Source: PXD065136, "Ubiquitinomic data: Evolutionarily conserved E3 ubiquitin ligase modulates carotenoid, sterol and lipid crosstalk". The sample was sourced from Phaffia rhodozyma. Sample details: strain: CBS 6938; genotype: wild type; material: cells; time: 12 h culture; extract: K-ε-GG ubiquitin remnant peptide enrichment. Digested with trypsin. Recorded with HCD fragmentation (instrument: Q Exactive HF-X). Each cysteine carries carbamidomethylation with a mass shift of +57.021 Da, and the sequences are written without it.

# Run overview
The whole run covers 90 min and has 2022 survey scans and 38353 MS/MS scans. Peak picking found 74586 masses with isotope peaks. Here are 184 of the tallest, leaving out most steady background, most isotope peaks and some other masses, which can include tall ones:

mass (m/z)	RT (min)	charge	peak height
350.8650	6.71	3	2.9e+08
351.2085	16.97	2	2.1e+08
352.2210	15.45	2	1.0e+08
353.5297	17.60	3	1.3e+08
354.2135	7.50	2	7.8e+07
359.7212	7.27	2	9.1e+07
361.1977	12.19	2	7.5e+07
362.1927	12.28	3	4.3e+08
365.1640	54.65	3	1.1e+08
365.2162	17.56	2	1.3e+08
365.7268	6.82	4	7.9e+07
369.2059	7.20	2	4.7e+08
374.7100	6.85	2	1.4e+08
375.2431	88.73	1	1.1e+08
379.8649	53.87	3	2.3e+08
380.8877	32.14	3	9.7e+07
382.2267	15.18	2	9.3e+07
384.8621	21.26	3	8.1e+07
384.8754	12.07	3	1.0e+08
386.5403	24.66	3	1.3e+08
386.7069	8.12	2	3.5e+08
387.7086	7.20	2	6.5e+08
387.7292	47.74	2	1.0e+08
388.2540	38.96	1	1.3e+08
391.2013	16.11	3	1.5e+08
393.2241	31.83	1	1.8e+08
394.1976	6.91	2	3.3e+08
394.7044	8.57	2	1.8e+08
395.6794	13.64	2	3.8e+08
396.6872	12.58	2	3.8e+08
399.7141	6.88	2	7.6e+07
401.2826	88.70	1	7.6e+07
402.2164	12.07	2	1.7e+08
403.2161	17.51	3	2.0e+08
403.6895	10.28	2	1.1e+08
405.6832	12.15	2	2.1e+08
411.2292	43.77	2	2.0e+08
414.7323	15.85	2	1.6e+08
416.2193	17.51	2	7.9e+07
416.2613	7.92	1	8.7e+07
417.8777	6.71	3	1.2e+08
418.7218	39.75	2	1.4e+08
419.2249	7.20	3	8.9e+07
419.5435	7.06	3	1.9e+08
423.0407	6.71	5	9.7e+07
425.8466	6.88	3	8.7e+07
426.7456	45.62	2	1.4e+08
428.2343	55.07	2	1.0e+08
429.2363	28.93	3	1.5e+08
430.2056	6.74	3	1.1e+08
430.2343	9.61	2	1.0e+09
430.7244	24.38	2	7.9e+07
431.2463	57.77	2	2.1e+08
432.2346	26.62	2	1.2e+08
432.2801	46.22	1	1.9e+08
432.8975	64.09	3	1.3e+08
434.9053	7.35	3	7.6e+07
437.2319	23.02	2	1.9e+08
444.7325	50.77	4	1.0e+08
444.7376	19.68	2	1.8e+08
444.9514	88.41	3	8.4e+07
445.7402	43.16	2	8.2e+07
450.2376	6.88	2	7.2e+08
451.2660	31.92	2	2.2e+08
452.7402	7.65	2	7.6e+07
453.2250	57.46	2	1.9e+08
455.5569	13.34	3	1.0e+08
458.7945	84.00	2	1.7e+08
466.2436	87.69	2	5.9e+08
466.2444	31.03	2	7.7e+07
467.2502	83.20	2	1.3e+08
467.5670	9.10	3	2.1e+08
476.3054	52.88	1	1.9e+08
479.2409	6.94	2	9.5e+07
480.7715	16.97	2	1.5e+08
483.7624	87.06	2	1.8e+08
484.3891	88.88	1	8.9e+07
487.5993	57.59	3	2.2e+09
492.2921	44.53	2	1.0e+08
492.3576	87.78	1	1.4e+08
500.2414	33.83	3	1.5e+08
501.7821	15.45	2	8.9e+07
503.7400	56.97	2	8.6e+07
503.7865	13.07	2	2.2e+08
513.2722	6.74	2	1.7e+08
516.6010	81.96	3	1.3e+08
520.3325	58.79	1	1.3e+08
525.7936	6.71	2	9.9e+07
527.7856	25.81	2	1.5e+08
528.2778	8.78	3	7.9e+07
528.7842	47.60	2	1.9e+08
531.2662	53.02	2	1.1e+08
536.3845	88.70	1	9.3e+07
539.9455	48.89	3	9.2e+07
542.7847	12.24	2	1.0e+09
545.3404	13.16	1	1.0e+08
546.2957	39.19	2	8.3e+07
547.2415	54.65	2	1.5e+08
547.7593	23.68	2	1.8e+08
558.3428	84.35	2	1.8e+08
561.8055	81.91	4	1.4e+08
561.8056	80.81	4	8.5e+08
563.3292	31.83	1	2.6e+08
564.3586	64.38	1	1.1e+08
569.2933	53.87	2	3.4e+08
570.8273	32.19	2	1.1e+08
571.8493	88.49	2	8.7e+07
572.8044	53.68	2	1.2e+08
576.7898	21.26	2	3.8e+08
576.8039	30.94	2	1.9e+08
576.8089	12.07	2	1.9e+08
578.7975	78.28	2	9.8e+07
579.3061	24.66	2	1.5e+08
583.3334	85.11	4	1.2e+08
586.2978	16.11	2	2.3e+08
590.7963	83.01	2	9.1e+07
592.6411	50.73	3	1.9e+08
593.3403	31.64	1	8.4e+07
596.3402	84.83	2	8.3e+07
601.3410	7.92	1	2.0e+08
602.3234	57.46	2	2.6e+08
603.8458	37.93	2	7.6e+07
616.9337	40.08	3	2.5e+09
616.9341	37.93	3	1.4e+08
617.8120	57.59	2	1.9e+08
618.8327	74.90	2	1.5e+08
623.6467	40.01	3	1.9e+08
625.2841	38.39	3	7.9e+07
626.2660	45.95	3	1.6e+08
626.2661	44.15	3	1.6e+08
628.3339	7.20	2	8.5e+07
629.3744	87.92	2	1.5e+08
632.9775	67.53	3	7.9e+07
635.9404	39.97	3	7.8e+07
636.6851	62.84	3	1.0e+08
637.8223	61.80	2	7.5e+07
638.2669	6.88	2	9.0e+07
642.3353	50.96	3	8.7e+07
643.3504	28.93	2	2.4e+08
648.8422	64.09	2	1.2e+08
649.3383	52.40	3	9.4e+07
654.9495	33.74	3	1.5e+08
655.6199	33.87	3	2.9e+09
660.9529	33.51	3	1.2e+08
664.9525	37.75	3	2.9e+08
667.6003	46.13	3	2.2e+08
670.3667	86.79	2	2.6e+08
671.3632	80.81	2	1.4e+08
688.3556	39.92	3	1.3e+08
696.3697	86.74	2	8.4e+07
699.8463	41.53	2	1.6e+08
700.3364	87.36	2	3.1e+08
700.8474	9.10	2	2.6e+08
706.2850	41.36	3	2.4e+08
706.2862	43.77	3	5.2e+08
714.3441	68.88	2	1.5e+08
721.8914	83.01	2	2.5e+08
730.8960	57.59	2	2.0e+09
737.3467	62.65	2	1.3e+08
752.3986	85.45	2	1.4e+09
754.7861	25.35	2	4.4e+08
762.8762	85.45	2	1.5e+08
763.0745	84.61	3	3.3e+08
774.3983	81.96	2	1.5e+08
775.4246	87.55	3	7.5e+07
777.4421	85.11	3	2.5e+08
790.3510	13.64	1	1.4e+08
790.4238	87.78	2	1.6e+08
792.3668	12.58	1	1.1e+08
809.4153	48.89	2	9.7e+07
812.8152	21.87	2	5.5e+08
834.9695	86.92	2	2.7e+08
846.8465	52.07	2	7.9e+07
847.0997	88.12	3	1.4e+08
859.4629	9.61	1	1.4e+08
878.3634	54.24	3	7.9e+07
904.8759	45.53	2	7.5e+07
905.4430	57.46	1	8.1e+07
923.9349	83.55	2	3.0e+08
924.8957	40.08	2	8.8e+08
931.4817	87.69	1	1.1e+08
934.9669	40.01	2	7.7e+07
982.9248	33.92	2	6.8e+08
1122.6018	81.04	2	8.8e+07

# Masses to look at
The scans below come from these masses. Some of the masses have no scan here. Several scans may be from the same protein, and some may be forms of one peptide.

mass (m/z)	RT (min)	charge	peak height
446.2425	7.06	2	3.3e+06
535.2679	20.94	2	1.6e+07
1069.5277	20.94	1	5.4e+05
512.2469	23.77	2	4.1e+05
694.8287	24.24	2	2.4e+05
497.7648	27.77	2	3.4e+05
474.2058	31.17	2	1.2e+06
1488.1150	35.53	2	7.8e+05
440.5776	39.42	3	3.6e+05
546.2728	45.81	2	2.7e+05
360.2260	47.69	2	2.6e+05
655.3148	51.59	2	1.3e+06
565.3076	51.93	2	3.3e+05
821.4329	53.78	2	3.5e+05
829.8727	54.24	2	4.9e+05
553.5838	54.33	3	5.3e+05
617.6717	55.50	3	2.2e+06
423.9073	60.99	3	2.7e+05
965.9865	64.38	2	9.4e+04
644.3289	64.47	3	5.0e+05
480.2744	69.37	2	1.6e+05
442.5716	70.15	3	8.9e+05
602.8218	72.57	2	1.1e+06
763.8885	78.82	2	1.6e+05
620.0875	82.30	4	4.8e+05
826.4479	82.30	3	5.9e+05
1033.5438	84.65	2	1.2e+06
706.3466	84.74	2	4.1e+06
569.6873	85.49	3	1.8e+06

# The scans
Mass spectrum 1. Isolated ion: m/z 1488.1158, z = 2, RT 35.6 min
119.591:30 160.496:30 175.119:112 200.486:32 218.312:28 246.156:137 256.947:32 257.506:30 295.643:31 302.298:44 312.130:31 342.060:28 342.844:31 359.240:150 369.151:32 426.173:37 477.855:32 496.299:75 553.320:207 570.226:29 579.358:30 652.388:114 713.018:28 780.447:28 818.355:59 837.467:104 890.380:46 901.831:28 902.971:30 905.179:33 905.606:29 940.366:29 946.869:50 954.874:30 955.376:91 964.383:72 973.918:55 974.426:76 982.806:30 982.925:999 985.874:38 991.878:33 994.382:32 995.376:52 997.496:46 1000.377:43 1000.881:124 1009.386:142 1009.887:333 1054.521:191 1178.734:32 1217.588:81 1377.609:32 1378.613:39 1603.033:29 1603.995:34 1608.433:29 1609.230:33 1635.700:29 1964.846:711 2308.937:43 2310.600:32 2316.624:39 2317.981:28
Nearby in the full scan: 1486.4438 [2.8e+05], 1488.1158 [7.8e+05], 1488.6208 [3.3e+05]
Peak labels: none made
Sequence: no confident match

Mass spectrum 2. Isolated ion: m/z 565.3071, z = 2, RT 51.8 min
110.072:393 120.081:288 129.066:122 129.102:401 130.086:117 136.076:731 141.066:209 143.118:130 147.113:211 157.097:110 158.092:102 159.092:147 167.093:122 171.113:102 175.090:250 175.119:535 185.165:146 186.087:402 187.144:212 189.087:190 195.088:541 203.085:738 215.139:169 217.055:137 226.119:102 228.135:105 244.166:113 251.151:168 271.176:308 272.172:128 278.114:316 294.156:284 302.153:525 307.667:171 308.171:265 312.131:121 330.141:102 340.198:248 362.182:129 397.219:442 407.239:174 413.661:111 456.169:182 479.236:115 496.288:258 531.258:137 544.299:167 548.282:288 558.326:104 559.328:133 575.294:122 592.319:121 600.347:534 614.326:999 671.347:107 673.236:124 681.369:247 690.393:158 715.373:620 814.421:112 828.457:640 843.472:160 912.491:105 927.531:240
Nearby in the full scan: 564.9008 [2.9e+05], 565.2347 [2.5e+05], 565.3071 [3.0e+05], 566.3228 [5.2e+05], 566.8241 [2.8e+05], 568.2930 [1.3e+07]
Peak labels: [(158.092, "y1-NH3"), (175.090, "a2"), (175.119, "y1"), (203.085, "b2"), (302.153, "b3"), (307.667, "y6²⁺"), (614.326, "y6"), (715.373, "y7"), (828.457, "y8"), (927.531, "y9")]
Sequence: MAVITPGGVER, fair, 80%

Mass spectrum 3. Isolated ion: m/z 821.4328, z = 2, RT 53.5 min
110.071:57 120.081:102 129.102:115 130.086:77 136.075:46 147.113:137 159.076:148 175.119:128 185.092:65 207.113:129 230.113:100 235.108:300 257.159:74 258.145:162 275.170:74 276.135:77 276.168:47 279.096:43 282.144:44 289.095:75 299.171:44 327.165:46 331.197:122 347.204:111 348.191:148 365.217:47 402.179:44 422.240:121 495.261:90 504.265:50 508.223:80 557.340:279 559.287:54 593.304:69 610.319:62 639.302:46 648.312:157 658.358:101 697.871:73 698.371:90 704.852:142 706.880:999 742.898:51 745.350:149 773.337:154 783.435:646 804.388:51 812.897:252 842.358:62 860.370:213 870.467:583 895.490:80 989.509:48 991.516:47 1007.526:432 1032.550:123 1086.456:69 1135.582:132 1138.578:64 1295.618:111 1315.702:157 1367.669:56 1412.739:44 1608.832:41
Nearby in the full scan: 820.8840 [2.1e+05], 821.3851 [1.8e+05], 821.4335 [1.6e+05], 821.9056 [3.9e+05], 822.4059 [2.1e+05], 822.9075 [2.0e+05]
Peak labels: [(110.071, "imm(H)"), (120.081, "imm(F)"), (129.102, "y1-H2O"), (130.086, "y1-NH3"), (147.113, "y1"), (159.076, "b2"), (230.113, "b3"), (257.159, "y2-H2O"), (258.145, "y2-NH3"), (275.170, "y2"), (282.144, "internal PPS"), (299.171, "a4"), (327.165, "b4"), (348.191, "internal SIF"), (422.240, "y3"), (610.319, "b7"), (658.358, "y12²⁺"), (697.871, "y13-H2O²⁺"), (698.371, "y13-NH3²⁺"), (706.880, "y13²⁺"), (895.490, "y8"), (1032.550, "y9"), (1315.702, "y12"), (1412.739, "y13")]
Sequence: TGAPPSVHTTASIFQK, firm, 99%

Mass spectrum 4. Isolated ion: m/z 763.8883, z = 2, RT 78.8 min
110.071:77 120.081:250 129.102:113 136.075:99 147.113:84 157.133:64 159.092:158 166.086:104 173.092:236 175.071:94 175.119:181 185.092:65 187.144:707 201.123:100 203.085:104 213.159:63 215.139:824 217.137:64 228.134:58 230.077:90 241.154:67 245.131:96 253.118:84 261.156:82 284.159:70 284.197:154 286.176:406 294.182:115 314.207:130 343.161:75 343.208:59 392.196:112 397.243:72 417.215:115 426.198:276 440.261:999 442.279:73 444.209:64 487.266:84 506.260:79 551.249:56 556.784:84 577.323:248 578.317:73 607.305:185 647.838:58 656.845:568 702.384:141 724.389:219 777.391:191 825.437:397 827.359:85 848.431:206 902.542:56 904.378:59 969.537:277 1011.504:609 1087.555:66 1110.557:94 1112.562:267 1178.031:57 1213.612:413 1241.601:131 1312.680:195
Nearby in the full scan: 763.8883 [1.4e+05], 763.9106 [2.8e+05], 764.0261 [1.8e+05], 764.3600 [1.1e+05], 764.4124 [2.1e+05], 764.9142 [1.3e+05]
Peak labels: [(129.102, "y1-H2O"), (136.075, "imm(Y)"), (147.113, "y1"), (173.092, "b2"), (261.156, "y2"), (286.176, "b3"), (392.196, "y3"), (417.215, "b4"), (487.266, "y4-H2O"), (777.391, "y7"), (848.431, "y8"), (1110.557, "y10"), (1241.601, "y11")]
Sequence: TAIMVYAGSQIMNK, firm, 99%

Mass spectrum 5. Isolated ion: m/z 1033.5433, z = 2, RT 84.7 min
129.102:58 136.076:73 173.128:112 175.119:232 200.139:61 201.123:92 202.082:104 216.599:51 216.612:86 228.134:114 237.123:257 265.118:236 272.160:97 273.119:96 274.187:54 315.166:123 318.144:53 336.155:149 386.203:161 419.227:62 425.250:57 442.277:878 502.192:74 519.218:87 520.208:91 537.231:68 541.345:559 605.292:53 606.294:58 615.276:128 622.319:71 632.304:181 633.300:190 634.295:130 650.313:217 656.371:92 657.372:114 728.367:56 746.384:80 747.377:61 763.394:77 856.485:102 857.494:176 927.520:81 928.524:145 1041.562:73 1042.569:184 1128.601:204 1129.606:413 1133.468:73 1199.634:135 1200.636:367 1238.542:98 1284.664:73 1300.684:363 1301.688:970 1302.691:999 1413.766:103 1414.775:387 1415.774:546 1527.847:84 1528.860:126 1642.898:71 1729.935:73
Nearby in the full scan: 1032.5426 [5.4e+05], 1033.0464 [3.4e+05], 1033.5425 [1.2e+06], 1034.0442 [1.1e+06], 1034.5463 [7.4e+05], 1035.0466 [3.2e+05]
Peak labels: [(136.076, "imm(Y)"), (173.128, "internal SL-CO"), (175.119, "y1"), (200.139, "internal NL-CO"), (201.123, "internal SL"), (202.082, "internal SN"), (228.134, "internal NL"), (237.123, "a2"), (265.118, "b2"), (272.160, "internal ASL"), (273.119, "internal ASN"), (274.187, "y2"), (315.166, "internal SNL"), (318.144, "b3-H2O"), (336.155, "b3"), (386.203, "internal ASNL"), (425.250, "y4-NH3"), (442.277, "y4"), (519.218, "b5-H2O"), (520.208, "b5-NH3"), (537.231, "b5"), (541.345, "y5"), (622.319, "a6"), (632.304, "b6-H2O"), (650.313, "b6"), (656.371, "y6"), (657.372, "y6+i"), (763.394, "b7"), (856.485, "y8"), (857.494, "y8+i"), (927.520, "y9"), (928.524, "y9+i"), (1041.562, "y10"), (1042.569, "y10+i"), (1128.601, "y11"), (1129.606, "y11+i"), (1199.634, "y12"), (1200.636, "y12+i"), (1300.684, "y13"), (1301.688, "y13+i"), (1302.691, "y13+2i"), (1413.766, "y14"), (1414.775, "y14+i"), (1415.774, "y14+2i")]
Sequence: TYASNLITASNASLDVPAVR picked at isotope +3, firm, 99%

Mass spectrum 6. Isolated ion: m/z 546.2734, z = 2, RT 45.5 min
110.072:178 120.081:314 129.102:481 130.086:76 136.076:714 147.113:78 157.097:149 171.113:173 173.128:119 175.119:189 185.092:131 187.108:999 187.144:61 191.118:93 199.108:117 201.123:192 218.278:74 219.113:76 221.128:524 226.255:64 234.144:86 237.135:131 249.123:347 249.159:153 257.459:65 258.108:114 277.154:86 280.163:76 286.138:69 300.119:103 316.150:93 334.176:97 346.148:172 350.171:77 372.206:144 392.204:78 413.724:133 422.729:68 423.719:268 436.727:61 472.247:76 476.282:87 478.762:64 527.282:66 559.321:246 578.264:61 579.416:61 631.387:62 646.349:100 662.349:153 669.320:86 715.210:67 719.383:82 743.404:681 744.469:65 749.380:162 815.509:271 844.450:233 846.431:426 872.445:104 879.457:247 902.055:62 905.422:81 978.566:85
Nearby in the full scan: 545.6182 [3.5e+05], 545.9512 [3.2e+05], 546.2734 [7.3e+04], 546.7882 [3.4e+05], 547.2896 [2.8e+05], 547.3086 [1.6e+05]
Peak labels: none made
Sequence: no peptide assigned
A peptide near this m/z would explain some peaks: TFTPSPSLSR [z=2] - y1 175.119, b2 249.123, b3 350.171, y5 559.321, y6 646.349, y7 743.404, y8 844.450

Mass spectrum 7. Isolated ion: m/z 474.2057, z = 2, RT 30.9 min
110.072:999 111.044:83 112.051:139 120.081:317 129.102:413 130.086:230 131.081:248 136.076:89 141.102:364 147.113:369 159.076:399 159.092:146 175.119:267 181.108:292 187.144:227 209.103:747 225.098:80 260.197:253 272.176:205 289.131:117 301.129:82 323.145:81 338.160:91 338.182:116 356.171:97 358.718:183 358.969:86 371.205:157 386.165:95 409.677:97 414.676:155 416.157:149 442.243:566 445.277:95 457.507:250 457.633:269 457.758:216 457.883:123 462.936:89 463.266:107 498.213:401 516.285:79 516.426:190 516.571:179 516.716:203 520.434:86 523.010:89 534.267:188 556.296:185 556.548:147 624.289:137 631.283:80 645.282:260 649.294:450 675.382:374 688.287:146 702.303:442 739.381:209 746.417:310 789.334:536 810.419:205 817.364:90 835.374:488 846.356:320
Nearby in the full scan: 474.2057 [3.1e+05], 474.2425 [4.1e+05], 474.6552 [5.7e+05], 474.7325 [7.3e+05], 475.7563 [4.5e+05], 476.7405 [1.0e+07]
Peak labels: [(120.081, "imm(F)"), (131.081, "a2"), (136.076, "imm(Y)"), (159.076, "b2"), (175.119, "y1"), (323.145, "y4²⁺"), (338.182, "y2"), (386.165, "y6-H2O²⁺"), (414.676, "y7-H2O²⁺"), (498.213, "y3"), (645.282, "y4"), (702.303, "y5"), (789.334, "y6"), (846.356, "y7")]
Sequence: TGSGFCYR, firm, 99%

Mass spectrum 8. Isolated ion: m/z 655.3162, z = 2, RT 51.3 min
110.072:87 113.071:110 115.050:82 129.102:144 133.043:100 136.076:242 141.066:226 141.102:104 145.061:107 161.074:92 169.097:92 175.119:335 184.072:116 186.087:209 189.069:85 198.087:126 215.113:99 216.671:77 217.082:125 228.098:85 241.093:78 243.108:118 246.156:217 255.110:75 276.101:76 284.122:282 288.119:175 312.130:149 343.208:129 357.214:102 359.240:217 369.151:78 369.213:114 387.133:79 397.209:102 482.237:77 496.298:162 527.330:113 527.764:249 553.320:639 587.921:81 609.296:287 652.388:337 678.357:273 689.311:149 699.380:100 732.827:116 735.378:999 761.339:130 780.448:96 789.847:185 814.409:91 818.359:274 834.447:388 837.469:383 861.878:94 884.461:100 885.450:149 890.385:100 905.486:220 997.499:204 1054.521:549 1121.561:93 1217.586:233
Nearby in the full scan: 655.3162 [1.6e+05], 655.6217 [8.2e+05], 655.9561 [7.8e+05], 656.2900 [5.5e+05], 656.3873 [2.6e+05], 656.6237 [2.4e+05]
Peak labels: [(136.076, "imm(Y)"), (161.074, "a2"), (175.119, "y1"), (189.069, "b2"), (215.113, "y2-NH3"), (276.101, "b3"), (288.119, "internal SEA"), (387.133, "b4-H2O"), (482.237, "y4"), (678.357, "y6"), (735.378, "y7"), (834.447, "y8"), (905.486, "y9"), (1121.561, "y11")]
Sequence: GMSEAVGPVSYGR, firm, 99%

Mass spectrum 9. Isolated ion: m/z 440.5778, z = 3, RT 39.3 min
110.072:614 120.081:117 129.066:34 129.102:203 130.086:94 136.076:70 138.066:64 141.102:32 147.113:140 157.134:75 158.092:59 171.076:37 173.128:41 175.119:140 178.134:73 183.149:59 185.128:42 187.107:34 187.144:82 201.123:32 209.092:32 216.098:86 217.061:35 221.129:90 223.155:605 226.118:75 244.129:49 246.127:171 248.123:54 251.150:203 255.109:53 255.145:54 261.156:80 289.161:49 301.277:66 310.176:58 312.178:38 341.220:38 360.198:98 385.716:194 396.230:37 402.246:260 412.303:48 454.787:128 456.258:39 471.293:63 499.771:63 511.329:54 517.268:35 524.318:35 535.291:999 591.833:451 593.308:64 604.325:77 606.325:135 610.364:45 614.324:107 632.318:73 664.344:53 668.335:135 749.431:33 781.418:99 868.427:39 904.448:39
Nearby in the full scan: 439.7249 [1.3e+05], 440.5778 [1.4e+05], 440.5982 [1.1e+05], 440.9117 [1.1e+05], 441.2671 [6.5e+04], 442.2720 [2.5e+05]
Peak labels: [(110.072, "imm(H)"), (157.134, "internal IA-CO"), (158.092, "y1-NH3"), (175.119, "y1"), (185.128, "internal IA"), (223.155, "a2"), (251.150, "b2"), (289.161, "y3"), (385.716, "y7²⁺"), (402.246, "y4"), (456.258, "internal AIDR"), (499.771, "y9²⁺"), (517.268, "y5"), (535.291, "y10²⁺"), (591.833, "y11²⁺"), (614.324, "y6"), (868.427, "y8-NH3")]
Sequence: HIAIDRPDIGGR, firm, 99%

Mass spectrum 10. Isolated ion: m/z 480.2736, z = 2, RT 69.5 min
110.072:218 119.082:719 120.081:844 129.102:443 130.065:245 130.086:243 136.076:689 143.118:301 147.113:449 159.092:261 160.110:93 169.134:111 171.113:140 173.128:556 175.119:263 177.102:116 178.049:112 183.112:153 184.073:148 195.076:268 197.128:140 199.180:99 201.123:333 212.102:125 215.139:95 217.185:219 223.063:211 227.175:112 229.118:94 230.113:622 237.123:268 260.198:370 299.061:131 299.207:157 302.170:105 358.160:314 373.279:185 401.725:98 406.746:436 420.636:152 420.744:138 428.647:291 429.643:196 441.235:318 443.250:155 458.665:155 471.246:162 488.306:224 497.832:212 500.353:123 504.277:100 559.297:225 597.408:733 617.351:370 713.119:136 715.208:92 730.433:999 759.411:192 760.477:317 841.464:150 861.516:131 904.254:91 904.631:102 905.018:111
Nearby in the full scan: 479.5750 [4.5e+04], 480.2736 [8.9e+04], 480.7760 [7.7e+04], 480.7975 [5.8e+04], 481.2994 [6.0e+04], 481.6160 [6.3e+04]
Peak labels: [(129.102, "y1-H2O"), (130.086, "y1-NH3"), (147.113, "y1"), (212.102, "b2-H2O"), (230.113, "b2"), (260.198, "y2"), (358.160, "internal LED"), (373.279, "y3"), (420.744, "y7-H2O²⁺"), (471.246, "internal LEDI"), (488.306, "y4"), (617.351, "y5"), (730.433, "y6"), (841.464, "y7-NH3")]
Sequence: TQLEDILK, firm, 99%

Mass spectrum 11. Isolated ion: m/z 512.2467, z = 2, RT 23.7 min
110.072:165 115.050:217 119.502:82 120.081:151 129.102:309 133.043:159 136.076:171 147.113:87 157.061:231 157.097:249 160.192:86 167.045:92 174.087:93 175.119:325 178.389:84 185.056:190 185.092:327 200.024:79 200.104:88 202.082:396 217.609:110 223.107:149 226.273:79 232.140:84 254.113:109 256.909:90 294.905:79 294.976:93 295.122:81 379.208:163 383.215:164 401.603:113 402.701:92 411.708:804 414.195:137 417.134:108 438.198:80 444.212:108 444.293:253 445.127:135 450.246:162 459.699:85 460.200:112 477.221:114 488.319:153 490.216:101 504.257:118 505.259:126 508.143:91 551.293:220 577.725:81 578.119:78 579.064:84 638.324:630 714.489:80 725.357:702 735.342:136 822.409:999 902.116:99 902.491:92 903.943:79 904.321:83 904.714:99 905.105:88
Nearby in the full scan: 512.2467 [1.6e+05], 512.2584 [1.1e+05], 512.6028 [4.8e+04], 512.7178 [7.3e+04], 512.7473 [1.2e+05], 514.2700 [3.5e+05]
Peak labels: [(120.081, "imm(F)"), (157.097, "internal PS-CO"), (174.087, "a2"), (175.119, "y1"), (185.056, "b2-NH3"), (185.092, "internal PS"), (202.082, "b2"), (232.140, "y2"), (379.208, "y3"), (402.701, "y8-H2O²⁺"), (411.708, "y8²⁺"), (444.212, "internal PSSTA"), (450.246, "y4"), (551.293, "y5"), (638.324, "y6"), (725.357, "y7"), (822.409, "y8")]
Sequence: SNPSSTAFGR, firm, 99%

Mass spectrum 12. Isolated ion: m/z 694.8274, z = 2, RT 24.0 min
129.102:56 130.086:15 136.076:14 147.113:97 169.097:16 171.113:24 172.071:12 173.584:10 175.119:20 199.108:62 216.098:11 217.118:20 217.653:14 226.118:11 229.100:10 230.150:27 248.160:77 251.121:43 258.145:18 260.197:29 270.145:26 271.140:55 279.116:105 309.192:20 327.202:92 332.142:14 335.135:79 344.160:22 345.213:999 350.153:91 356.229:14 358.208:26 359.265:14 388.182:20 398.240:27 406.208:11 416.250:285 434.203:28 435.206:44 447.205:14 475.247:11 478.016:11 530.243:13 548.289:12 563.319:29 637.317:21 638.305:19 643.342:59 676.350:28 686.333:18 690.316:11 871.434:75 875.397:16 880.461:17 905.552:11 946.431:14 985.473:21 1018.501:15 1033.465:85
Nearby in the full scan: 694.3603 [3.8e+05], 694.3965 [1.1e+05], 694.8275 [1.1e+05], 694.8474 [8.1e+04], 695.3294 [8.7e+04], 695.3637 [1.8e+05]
Peak labels: [(129.102, "y1-H2O"), (130.086, "y1-NH3"), (147.113, "y1"), (216.098, "b3"), (358.208, "y3"), (643.342, "y6"), (871.434, "y8"), (985.473, "y9")]
Sequence: GASSTNPMPTSPNK, good, 90%

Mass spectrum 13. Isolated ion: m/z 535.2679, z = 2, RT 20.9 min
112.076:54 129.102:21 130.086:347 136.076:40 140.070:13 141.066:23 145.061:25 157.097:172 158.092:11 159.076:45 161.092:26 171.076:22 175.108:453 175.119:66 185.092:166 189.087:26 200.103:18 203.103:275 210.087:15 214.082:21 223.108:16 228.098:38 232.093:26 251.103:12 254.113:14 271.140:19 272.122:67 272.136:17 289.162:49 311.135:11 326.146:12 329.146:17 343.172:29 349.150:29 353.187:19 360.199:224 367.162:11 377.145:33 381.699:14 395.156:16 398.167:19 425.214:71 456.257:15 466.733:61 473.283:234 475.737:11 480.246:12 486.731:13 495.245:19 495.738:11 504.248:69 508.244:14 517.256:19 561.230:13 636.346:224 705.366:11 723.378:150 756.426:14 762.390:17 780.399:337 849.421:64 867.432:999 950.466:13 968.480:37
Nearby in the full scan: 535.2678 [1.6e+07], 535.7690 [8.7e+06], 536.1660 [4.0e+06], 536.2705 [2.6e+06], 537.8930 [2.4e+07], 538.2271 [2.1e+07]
Peak labels: [(136.076, "imm(Y)"), (145.061, "internal SG"), (158.092, "y1-NH3"), (161.092, "internal TS-CO"), (171.076, "internal TS-H2O"), (175.108, "a2"), (175.119, "y1"), (185.092, "b2-H2O"), (189.087, "internal TS"), (203.103, "b2"), (214.082, "internal SGS-H2O"), (223.108, "internal SY-CO"), (232.093, "internal SGS"), (251.103, "internal SY"), (272.122, "b3-H2O"), (272.136, "y2-NH3"), (289.162, "y2"), (329.146, "b4-H2O"), (343.172, "y3-NH3"), (353.187, "y6-H2O²⁺"), (360.199, "y3"), (381.699, "y7-H2O²⁺"), (395.156, "internal SGSY"), (425.214, "y8-H2O²⁺"), (456.257, "y4-NH3"), (473.283, "y4"), (475.737, "y9-H2O²⁺"), (636.346, "y5"), (705.366, "y6-H2O"), (723.378, "y6"), (762.390, "y7-H2O"), (780.399, "y7"), (849.421, "y8-H2O"), (867.432, "y8"), (950.466, "y9-H2O"), (968.480, "y9")]
Sequence: TTSGSYIANR, firm, 99%

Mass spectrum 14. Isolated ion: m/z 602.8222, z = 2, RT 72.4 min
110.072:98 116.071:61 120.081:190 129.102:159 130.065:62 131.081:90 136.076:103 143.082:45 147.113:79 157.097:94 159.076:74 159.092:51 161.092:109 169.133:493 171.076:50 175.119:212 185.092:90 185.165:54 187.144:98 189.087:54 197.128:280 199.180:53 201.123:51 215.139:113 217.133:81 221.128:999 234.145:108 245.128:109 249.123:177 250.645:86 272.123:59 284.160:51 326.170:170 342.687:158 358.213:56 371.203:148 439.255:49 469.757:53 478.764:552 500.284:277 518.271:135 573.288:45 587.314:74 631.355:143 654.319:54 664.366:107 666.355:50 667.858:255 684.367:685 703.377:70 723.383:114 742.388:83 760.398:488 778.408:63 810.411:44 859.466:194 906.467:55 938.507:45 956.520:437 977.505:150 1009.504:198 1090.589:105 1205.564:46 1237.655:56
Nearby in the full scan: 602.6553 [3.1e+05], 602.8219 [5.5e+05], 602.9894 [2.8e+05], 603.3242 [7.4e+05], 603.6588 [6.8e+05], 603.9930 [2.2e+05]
Peak labels: [(110.072, "imm(H)"), (120.081, "imm(F)"), (129.102, "y1-H2O"), (147.113, "y1"), (169.133, "internal PV-CO"), (197.128, "internal PV"), (217.133, "internal FP-CO"), (221.128, "a2"), (234.145, "y2"), (245.128, "internal FP"), (249.123, "b2"), (326.170, "internal PVE"), (371.203, "y3"), (439.255, "internal PVEI"), (469.757, "y8-H2O²⁺"), (478.764, "y8²⁺"), (518.271, "y4"), (631.355, "y5"), (723.383, "internal PVEIFH"), (742.388, "y6-H2O"), (760.398, "y6"), (859.466, "y7"), (938.507, "y8-H2O"), (956.520, "y8")]
Sequence: TFPVEIFHSK, firm, 99%
Likely co-fragmented peptide: SASLGHTLQGGIPSPLDR [z=3] - b2 159.076, y1 175.119, y4 500.284, y5 587.314, b7 654.319, y6 684.367, b11 1009.504

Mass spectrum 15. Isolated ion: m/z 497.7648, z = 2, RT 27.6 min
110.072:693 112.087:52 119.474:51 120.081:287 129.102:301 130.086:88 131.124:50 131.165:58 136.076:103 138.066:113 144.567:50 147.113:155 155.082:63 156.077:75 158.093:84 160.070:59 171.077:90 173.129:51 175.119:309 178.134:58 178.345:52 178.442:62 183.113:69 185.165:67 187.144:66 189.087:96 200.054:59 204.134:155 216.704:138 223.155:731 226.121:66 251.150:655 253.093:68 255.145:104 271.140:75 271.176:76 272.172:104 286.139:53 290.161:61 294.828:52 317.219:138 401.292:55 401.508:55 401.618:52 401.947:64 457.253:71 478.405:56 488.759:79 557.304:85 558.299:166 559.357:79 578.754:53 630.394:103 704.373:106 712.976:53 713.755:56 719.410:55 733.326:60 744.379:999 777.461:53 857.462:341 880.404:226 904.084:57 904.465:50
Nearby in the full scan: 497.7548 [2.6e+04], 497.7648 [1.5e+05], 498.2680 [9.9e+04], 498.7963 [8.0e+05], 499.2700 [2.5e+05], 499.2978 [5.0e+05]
Peak labels: [(110.072, "imm(H)"), (112.087, "imm(R-NH3)"), (158.093, "y1-NH3"), (175.119, "y1"), (223.155, "a2"), (251.150, "b2"), (255.145, "y2-NH3"), (271.140, "y5-NH3²⁺"), (272.172, "y2"), (457.253, "y4"), (488.759, "parent-H2O²⁺"), (558.299, "y5"), (744.379, "y6"), (857.462, "y7")]
Sequence: HLWTANPR, firm, 99%

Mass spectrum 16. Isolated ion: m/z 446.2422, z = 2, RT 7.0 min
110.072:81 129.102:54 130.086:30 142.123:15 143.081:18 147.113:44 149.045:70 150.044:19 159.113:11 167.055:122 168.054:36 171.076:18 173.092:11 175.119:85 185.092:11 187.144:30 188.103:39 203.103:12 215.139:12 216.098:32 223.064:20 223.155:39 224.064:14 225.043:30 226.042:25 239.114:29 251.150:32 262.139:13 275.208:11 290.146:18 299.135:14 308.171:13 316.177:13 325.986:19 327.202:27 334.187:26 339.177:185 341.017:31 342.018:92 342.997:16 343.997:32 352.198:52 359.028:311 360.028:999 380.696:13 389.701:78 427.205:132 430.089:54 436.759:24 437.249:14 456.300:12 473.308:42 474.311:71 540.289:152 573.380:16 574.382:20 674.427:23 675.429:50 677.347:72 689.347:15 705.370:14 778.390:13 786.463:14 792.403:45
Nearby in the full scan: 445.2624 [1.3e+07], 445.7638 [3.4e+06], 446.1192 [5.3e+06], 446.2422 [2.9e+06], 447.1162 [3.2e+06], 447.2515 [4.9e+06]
Peak labels: [(110.072, "imm(H)"), (175.119, "y1"), (187.144, "a2"), (215.139, "b2"), (290.146, "y2"), (334.187, "b3-H2O"), (339.177, "y5²⁺"), (352.198, "b3"), (380.696, "y6-H2O²⁺"), (389.701, "y6²⁺"), (427.205, "y3"), (540.289, "y4"), (677.347, "y5"), (778.390, "y6")]
Sequence: LTHIHDR, firm, 99%

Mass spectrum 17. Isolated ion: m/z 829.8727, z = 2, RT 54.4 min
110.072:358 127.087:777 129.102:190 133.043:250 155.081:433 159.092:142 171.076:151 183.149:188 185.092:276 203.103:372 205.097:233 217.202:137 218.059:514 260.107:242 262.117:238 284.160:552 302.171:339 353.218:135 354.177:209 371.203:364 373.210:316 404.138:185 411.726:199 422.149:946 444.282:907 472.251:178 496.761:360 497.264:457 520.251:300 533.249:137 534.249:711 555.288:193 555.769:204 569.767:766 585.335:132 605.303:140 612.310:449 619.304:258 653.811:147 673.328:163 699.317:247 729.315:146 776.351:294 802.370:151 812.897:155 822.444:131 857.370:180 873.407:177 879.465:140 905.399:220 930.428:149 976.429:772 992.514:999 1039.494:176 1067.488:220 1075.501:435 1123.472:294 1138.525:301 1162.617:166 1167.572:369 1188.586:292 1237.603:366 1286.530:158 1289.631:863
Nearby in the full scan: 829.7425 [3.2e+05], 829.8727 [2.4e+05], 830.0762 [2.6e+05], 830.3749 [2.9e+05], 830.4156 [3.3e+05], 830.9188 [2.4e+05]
Peak labels: [(110.072, "imm(H)"), (133.043, "imm(C(cam))"), (159.092, "imm(W)"), (185.092, "b2-H2O"), (203.103, "b2"), (205.097, "y1"), (262.117, "y2"), (284.160, "b3-H2O"), (302.171, "b3"), (373.210, "b4"), (404.138, "y3-H2O"), (422.149, "y3"), (534.249, "b10²⁺"), (569.767, "b11²⁺"), (619.304, "b12²⁺"), (673.328, "b6"), (699.317, "b13²⁺"), (729.315, "y6"), (802.370, "b7"), (857.370, "y8"), (873.407, "b8"), (930.428, "b9"), (1039.494, "a10"), (1067.488, "b10"), (1123.472, "y10"), (1138.525, "b11"), (1237.603, "b12"), (1286.530, "y11")]
Sequence: TTVAYHEAGHAVCGW, firm, 99%

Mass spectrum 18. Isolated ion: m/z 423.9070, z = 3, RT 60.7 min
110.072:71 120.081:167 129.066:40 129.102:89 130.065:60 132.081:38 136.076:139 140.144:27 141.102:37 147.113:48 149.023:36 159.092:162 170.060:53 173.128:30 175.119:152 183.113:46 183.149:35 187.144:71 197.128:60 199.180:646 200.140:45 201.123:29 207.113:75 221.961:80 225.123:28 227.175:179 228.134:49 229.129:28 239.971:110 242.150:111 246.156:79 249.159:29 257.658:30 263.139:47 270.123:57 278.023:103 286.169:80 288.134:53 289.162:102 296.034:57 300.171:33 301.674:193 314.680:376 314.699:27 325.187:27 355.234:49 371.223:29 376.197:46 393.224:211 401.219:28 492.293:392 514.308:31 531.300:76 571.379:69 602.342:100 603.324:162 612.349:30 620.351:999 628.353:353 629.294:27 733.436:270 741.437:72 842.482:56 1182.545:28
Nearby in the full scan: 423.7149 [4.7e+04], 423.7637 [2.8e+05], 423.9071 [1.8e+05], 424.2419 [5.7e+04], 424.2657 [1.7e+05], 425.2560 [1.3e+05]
Peak labels: [(129.066, "b2"), (159.092, "imm(W)"), (175.119, "y1"), (242.150, "b3"), (289.162, "y3"), (314.680, "y5²⁺"), (371.223, "y6²⁺"), (401.219, "internal LWT"), (531.300, "y4"), (628.353, "y5"), (741.437, "y6"), (842.482, "y7")]
Sequence: AGLWTLPK[GG]GGR, firm, 99%
Likely co-fragmented peptide: ILQVFAR [z=2] - b2 227.175, y2 246.156, b3 355.234, y3 393.224, y4 492.293, y5 620.351, y6 733.436

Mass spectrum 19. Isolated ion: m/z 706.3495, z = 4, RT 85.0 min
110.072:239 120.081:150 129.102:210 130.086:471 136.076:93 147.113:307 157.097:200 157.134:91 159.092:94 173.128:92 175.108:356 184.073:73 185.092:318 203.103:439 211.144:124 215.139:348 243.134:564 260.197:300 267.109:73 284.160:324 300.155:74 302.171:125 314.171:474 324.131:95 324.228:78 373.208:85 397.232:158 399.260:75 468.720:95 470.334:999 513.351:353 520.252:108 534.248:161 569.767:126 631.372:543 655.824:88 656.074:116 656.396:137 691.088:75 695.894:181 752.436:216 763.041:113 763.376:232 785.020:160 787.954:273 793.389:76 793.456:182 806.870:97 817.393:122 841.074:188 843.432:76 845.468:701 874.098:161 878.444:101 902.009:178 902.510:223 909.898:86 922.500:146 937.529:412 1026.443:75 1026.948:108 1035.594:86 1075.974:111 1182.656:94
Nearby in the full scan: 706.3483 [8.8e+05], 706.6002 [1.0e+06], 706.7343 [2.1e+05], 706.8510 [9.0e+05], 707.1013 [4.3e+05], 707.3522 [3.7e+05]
Relative to scan 17, the neutral mass is about 1163.64 Da heavier. The peaks in common include scan 17's b2, b3, b4, b10²⁺ and b11²⁺.
Peak labels: [(110.072, "imm(H)"), (120.081, "imm(F)"), (129.102, "y1-H2O"), (130.086, "y1-NH3"), (136.076, "imm(Y)"), (147.113, "y1"), (159.092, "imm(W)"), (175.108, "a2"), (185.092, "b2-H2O"), (203.103, "b2"), (211.144, "internal PL"), (215.139, "internal LE-CO"), (243.134, "internal LE"), (260.197, "y2"), (267.109, "internal HE"), (284.160, "b3-H2O"), (302.171, "b3"), (324.131, "internal HAD"), (324.228, "internal PLL"), (373.208, "b4"), (397.232, "y7²⁺"), (470.334, "y4"), (534.248, "b10²⁺"), (569.767, "b11²⁺"), (655.824, "y23⁴⁺"), (656.074, "y23⁴⁺+i"), (656.396, "y6"), (763.041, "y20³⁺"), (763.376, "y20³⁺+i"), (785.020, "b21³⁺"), (793.389, "y13²⁺"), (793.456, "y7"), (817.393, "y21³⁺"), (841.074, "y22³⁺"), (874.098, "y23³⁺"), (878.444, "y15²⁺"), (922.500, "y8"), (1182.656, "y10")]
Sequence: TTVAYHEAGHAVCGWFLEHADPLLK, firm, 99%

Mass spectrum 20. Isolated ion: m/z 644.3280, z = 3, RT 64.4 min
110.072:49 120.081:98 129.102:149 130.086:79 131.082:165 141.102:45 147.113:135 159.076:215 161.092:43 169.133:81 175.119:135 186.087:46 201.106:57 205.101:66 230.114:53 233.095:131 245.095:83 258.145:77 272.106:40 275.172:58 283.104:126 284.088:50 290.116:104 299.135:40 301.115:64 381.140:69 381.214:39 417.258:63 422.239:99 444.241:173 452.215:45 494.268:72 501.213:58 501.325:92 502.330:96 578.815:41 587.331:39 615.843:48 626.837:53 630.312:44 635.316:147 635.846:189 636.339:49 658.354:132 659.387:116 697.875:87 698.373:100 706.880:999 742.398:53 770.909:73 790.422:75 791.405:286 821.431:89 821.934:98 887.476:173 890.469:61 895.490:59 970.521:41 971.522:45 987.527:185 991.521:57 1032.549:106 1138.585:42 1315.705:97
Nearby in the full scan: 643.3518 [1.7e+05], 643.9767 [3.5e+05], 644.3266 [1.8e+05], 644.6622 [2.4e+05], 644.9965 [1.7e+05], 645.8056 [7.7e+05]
Relative to scan 3, the neutral mass is about 289.11 Da heavier. Shared peaks include scan 3's y1, y2, y3, y8, y9, y12, y12²⁺ and y13²⁺.
Peak labels: [(110.072, "imm(H)"), (120.081, "imm(F)"), (129.102, "y1-H2O"), (130.086, "y1-NH3"), (131.082, "a2"), (147.113, "y1"), (159.076, "b2"), (205.101, "internal MT-CO"), (230.114, "internal TGA"), (233.095, "internal MT"), (258.145, "y2-NH3"), (272.106, "b3-H2O"), (275.172, "y2"), (290.116, "b3"), (381.214, "internal PPSV"), (422.239, "y3"), (501.213, "b6-H2O"), (658.354, "y12²⁺"), (697.875, "y13-H2O²⁺"), (698.373, "y13-NH3²⁺"), (706.880, "y13²⁺"), (742.398, "y14²⁺"), (770.909, "y15²⁺"), (821.431, "y16²⁺"), (821.934, "y16²⁺+i"), (895.490, "y8"), (1032.549, "y9"), (1315.705, "y12")]
Sequence: SAMTGAPPSVHTTASIFQK, firm, 99%

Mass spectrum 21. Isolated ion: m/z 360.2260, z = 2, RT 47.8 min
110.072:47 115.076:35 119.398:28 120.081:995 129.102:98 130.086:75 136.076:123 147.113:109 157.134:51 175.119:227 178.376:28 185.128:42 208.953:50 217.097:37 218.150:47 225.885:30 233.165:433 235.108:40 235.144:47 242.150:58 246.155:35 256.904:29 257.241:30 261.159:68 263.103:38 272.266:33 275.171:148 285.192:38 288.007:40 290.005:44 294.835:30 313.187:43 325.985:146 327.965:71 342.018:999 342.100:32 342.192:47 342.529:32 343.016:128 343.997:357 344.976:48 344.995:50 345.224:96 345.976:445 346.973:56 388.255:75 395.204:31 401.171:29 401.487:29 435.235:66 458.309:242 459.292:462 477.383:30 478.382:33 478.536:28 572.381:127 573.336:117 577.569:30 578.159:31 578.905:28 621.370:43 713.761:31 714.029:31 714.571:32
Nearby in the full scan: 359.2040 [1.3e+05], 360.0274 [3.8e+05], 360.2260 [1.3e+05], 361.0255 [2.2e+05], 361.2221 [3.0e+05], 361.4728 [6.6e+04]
Peak labels: [(120.081, "imm(F)"), (129.102, "y1-H2O"), (130.086, "y1-NH3"), (147.113, "y1"), (218.150, "y2"), (233.165, "a2"), (242.150, "internal ALG"), (261.159, "b2"), (275.171, "y3"), (313.187, "internal ALGA"), (388.255, "y4"), (459.292, "y5"), (572.381, "y6"), (573.336, "b6")]
Sequence: FLALGAK, firm, 99%

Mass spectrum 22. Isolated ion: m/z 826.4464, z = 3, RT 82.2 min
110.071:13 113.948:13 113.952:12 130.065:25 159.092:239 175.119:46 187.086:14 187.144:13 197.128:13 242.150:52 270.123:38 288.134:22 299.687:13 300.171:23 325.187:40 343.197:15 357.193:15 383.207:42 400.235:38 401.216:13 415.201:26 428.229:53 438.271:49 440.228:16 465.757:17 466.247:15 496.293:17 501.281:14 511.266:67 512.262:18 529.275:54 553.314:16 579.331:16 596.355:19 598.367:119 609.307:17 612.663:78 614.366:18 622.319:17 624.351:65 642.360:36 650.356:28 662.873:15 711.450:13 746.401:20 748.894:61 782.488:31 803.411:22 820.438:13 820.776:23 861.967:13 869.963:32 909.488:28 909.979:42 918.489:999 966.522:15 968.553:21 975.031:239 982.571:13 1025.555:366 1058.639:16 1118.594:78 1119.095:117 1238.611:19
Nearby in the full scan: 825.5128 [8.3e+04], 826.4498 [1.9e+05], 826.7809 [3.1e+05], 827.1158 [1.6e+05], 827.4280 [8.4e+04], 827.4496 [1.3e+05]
Relative to scan 18, this peptide measures about 1207.62 Da heavier. The peaks in common include scan 18's b3 and y1. Moved by the same mass, divided by the ion's charge: that scan's y5²⁺ to 918.489 (y17²⁺ here), y6²⁺ to 975.031 (y18²⁺ here).
Peak labels: [(159.092, "imm(W)"), (175.119, "y1"), (242.150, "b3"), (270.123, "internal WT-H2O"), (288.134, "internal WT"), (299.687, "y6²⁺"), (300.171, "internal LW"), (357.193, "internal GLW"), (383.207, "internal LWT-H2O"), (400.235, "a4"), (401.216, "internal LWT"), (428.229, "b4"), (501.281, "a5"), (511.266, "b5-H2O"), (529.275, "b5"), (598.367, "y6"), (614.366, "a6"), (624.351, "b6-H2O"), (642.360, "b6"), (711.450, "y7"), (748.894, "y15²⁺"), (782.488, "y8"), (820.438, "parent-H2O³⁺"), (820.776, "parent-NH3³⁺"), (869.963, "y16²⁺"), (909.488, "y17-H2O²⁺"), (909.979, "y17-NH3²⁺"), (918.489, "y17²⁺"), (966.522, "y18-NH3²⁺"), (968.553, "y10"), (975.031, "y18²⁺"), (1025.555, "y19²⁺"), (1118.594, "y20²⁺"), (1119.095, "y20²⁺+i")]
Sequence: AGLWTLPK[GG]GGREEGEALPAAALR, firm, 99%

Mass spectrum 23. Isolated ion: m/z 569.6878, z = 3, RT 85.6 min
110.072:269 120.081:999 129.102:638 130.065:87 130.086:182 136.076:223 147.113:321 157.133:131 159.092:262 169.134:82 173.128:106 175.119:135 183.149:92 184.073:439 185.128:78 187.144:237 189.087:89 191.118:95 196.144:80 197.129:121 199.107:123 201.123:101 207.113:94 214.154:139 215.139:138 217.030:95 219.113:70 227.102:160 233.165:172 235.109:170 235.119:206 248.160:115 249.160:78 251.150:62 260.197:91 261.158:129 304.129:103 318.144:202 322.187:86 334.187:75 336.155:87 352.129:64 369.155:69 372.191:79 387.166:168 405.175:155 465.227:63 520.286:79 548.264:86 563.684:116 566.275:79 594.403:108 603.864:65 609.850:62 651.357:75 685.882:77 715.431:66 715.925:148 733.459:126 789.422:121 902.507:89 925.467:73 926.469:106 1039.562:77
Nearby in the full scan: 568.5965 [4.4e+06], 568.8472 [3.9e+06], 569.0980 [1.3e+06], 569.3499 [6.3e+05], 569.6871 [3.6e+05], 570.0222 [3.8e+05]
Peak labels: [(110.072, "imm(H)"), (120.081, "imm(F)"), (129.102, "y1-H2O"), (130.086, "y1-NH3"), (147.113, "y1"), (187.144, "y3²⁺"), (214.154, "a2"), (260.197, "y2"), (372.191, "b3-NH3"), (563.684, "parent-H2O³⁺"), (594.403, "y10²⁺"), (609.850, "b10-NH3²⁺"), (715.431, "b12-H2O²⁺"), (715.925, "b12-NH3²⁺"), (733.459, "y12²⁺")]
Sequence: QIFMVHLRPLVLIK, fair, 80%

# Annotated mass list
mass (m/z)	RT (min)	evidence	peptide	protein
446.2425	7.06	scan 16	LTHIHDR	Proteasome subunit beta (A0A0F7SSQ7)
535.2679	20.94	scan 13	TTSGSYIANR	Proteasome subunit beta (A0A0F7SSQ7)
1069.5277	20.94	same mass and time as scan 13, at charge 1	TTSGSYIANR	Proteasome subunit beta (A0A0F7SSQ7)
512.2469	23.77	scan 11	SNPSSTAFGR	Pre-mRNA-splicing factor ATP-dependent RNA helicase PRP16 (A0A0F7SL14)
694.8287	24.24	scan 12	GASSTNPMPTSPNK	Atp-dependent metallopeptidase hfl (A0A0F7STH1)
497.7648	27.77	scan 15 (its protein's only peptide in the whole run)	HLWTANPR	DNA 3'-5' helicase (A0A0F7SVX4) (rests on one peptide)
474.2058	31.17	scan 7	TGSGFCYR	Pre-mRNA-splicing factor ATP-dependent RNA helicase PRP16 (A0A0F7SL14)
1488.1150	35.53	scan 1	no label	-
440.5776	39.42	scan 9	HIAIDRPDIGGR	Atp-dependent metallopeptidase hfl (A0A0F7STH1)
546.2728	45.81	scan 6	no label	-
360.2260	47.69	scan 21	FLALGAK	Atp-dependent metallopeptidase hfl (A0A0F7STH1)
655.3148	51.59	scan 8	GMSEAVGPVSYGR	Atp-dependent metallopeptidase hfl (A0A0F7STH1)
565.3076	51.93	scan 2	MAVITPGGVER (uncertain)	Proteasome subunit beta (A0A0F7SSQ7), if the peptide is right
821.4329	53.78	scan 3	TGAPPSVHTTASIFQK	Proteasome subunit beta (A0A0F7SSQ7)
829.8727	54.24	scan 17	TTVAYHEAGHAVCGW	Atp-dependent metallopeptidase hfl (A0A0F7STH1)
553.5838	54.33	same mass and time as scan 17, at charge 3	TTVAYHEAGHAVCGW	Atp-dependent metallopeptidase hfl (A0A0F7STH1)
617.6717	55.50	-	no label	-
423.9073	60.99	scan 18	AGLWTLPK[GG]GGR	Diadenosine and diphosphoinositol polyphosphate phosphohydrolase (A0A0F7SEC1)
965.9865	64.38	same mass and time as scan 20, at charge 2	SAMTGAPPSVHTTASIFQK	Proteasome subunit beta (A0A0F7SSQ7)
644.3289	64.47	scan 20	SAMTGAPPSVHTTASIFQK	Proteasome subunit beta (A0A0F7SSQ7)
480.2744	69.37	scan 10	TQLEDILK	Pre-mRNA-splicing factor ATP-dependent RNA helicase PRP16 (A0A0F7SL14)
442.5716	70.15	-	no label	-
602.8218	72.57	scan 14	TFPVEIFHSK	Pre-mRNA-splicing factor ATP-dependent RNA helicase PRP16 (A0A0F7SL14)
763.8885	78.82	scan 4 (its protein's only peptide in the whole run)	TAIMVYAGSQIMNK	Transmembrane protein (A0A0F7SJY7) (rests on one peptide)
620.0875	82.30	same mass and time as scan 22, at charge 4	AGLWTLPK[GG]GGREEGEALPAAALR	Diadenosine and diphosphoinositol polyphosphate phosphohydrolase (A0A0F7SEC1)
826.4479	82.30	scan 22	AGLWTLPK[GG]GGREEGEALPAAALR	Diadenosine and diphosphoinositol polyphosphate phosphohydrolase (A0A0F7SEC1)
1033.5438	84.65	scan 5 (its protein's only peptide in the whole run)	TYASNLITASNASLDVPAVR picked at isotope +3	Ribosomal RNA-processing protein 42 (A0A0F7SUL4) (rests on one peptide)
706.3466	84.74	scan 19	TTVAYHEAGHAVCGWFLEHADPLLK	Atp-dependent metallopeptidase hfl (A0A0F7STH1)
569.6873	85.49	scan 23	QIFMVHLRPLVLIK (uncertain)	Atp-dependent metallopeptidase hfl (A0A0F7STH1), if the peptide is right

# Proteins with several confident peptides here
- Scans 3, 13, 16 and 20: 4 peptides of Proteasome subunit beta (A0A0F7SSQ7, Phaffia rhodozyma). These scans cover residues 39-48, 53-59 and 86-104 of its 237 residues. Scan 2 may belong here too.
- Scans 7, 10, 11 and 14: 4 peptides of Pre-mRNA-splicing factor ATP-dependent RNA helicase PRP16 (A0A0F7SL14, Phaffia rhodozyma). These scans cover residues 43-52, 763-772, 915-922 and 1101-1108 of its 1299 residues.
- Scans 8, 9, 12, 17, 19 and 21: 6 peptides of Atp-dependent metallopeptidase hfl (A0A0F7STH1, Phaffia rhodozyma). These scans cover residues 81-94, 359-365, 499-510, 596-620 and 693-705 of its 823 residues. Scan 23 may belong here too.
- Scans 18 and 22: 2 peptides of Diadenosine and diphosphoinositol polyphosphate phosphohydrolase (A0A0F7SEC1, Phaffia rhodozyma). These scans cover residues 60-82 of its 191 residues.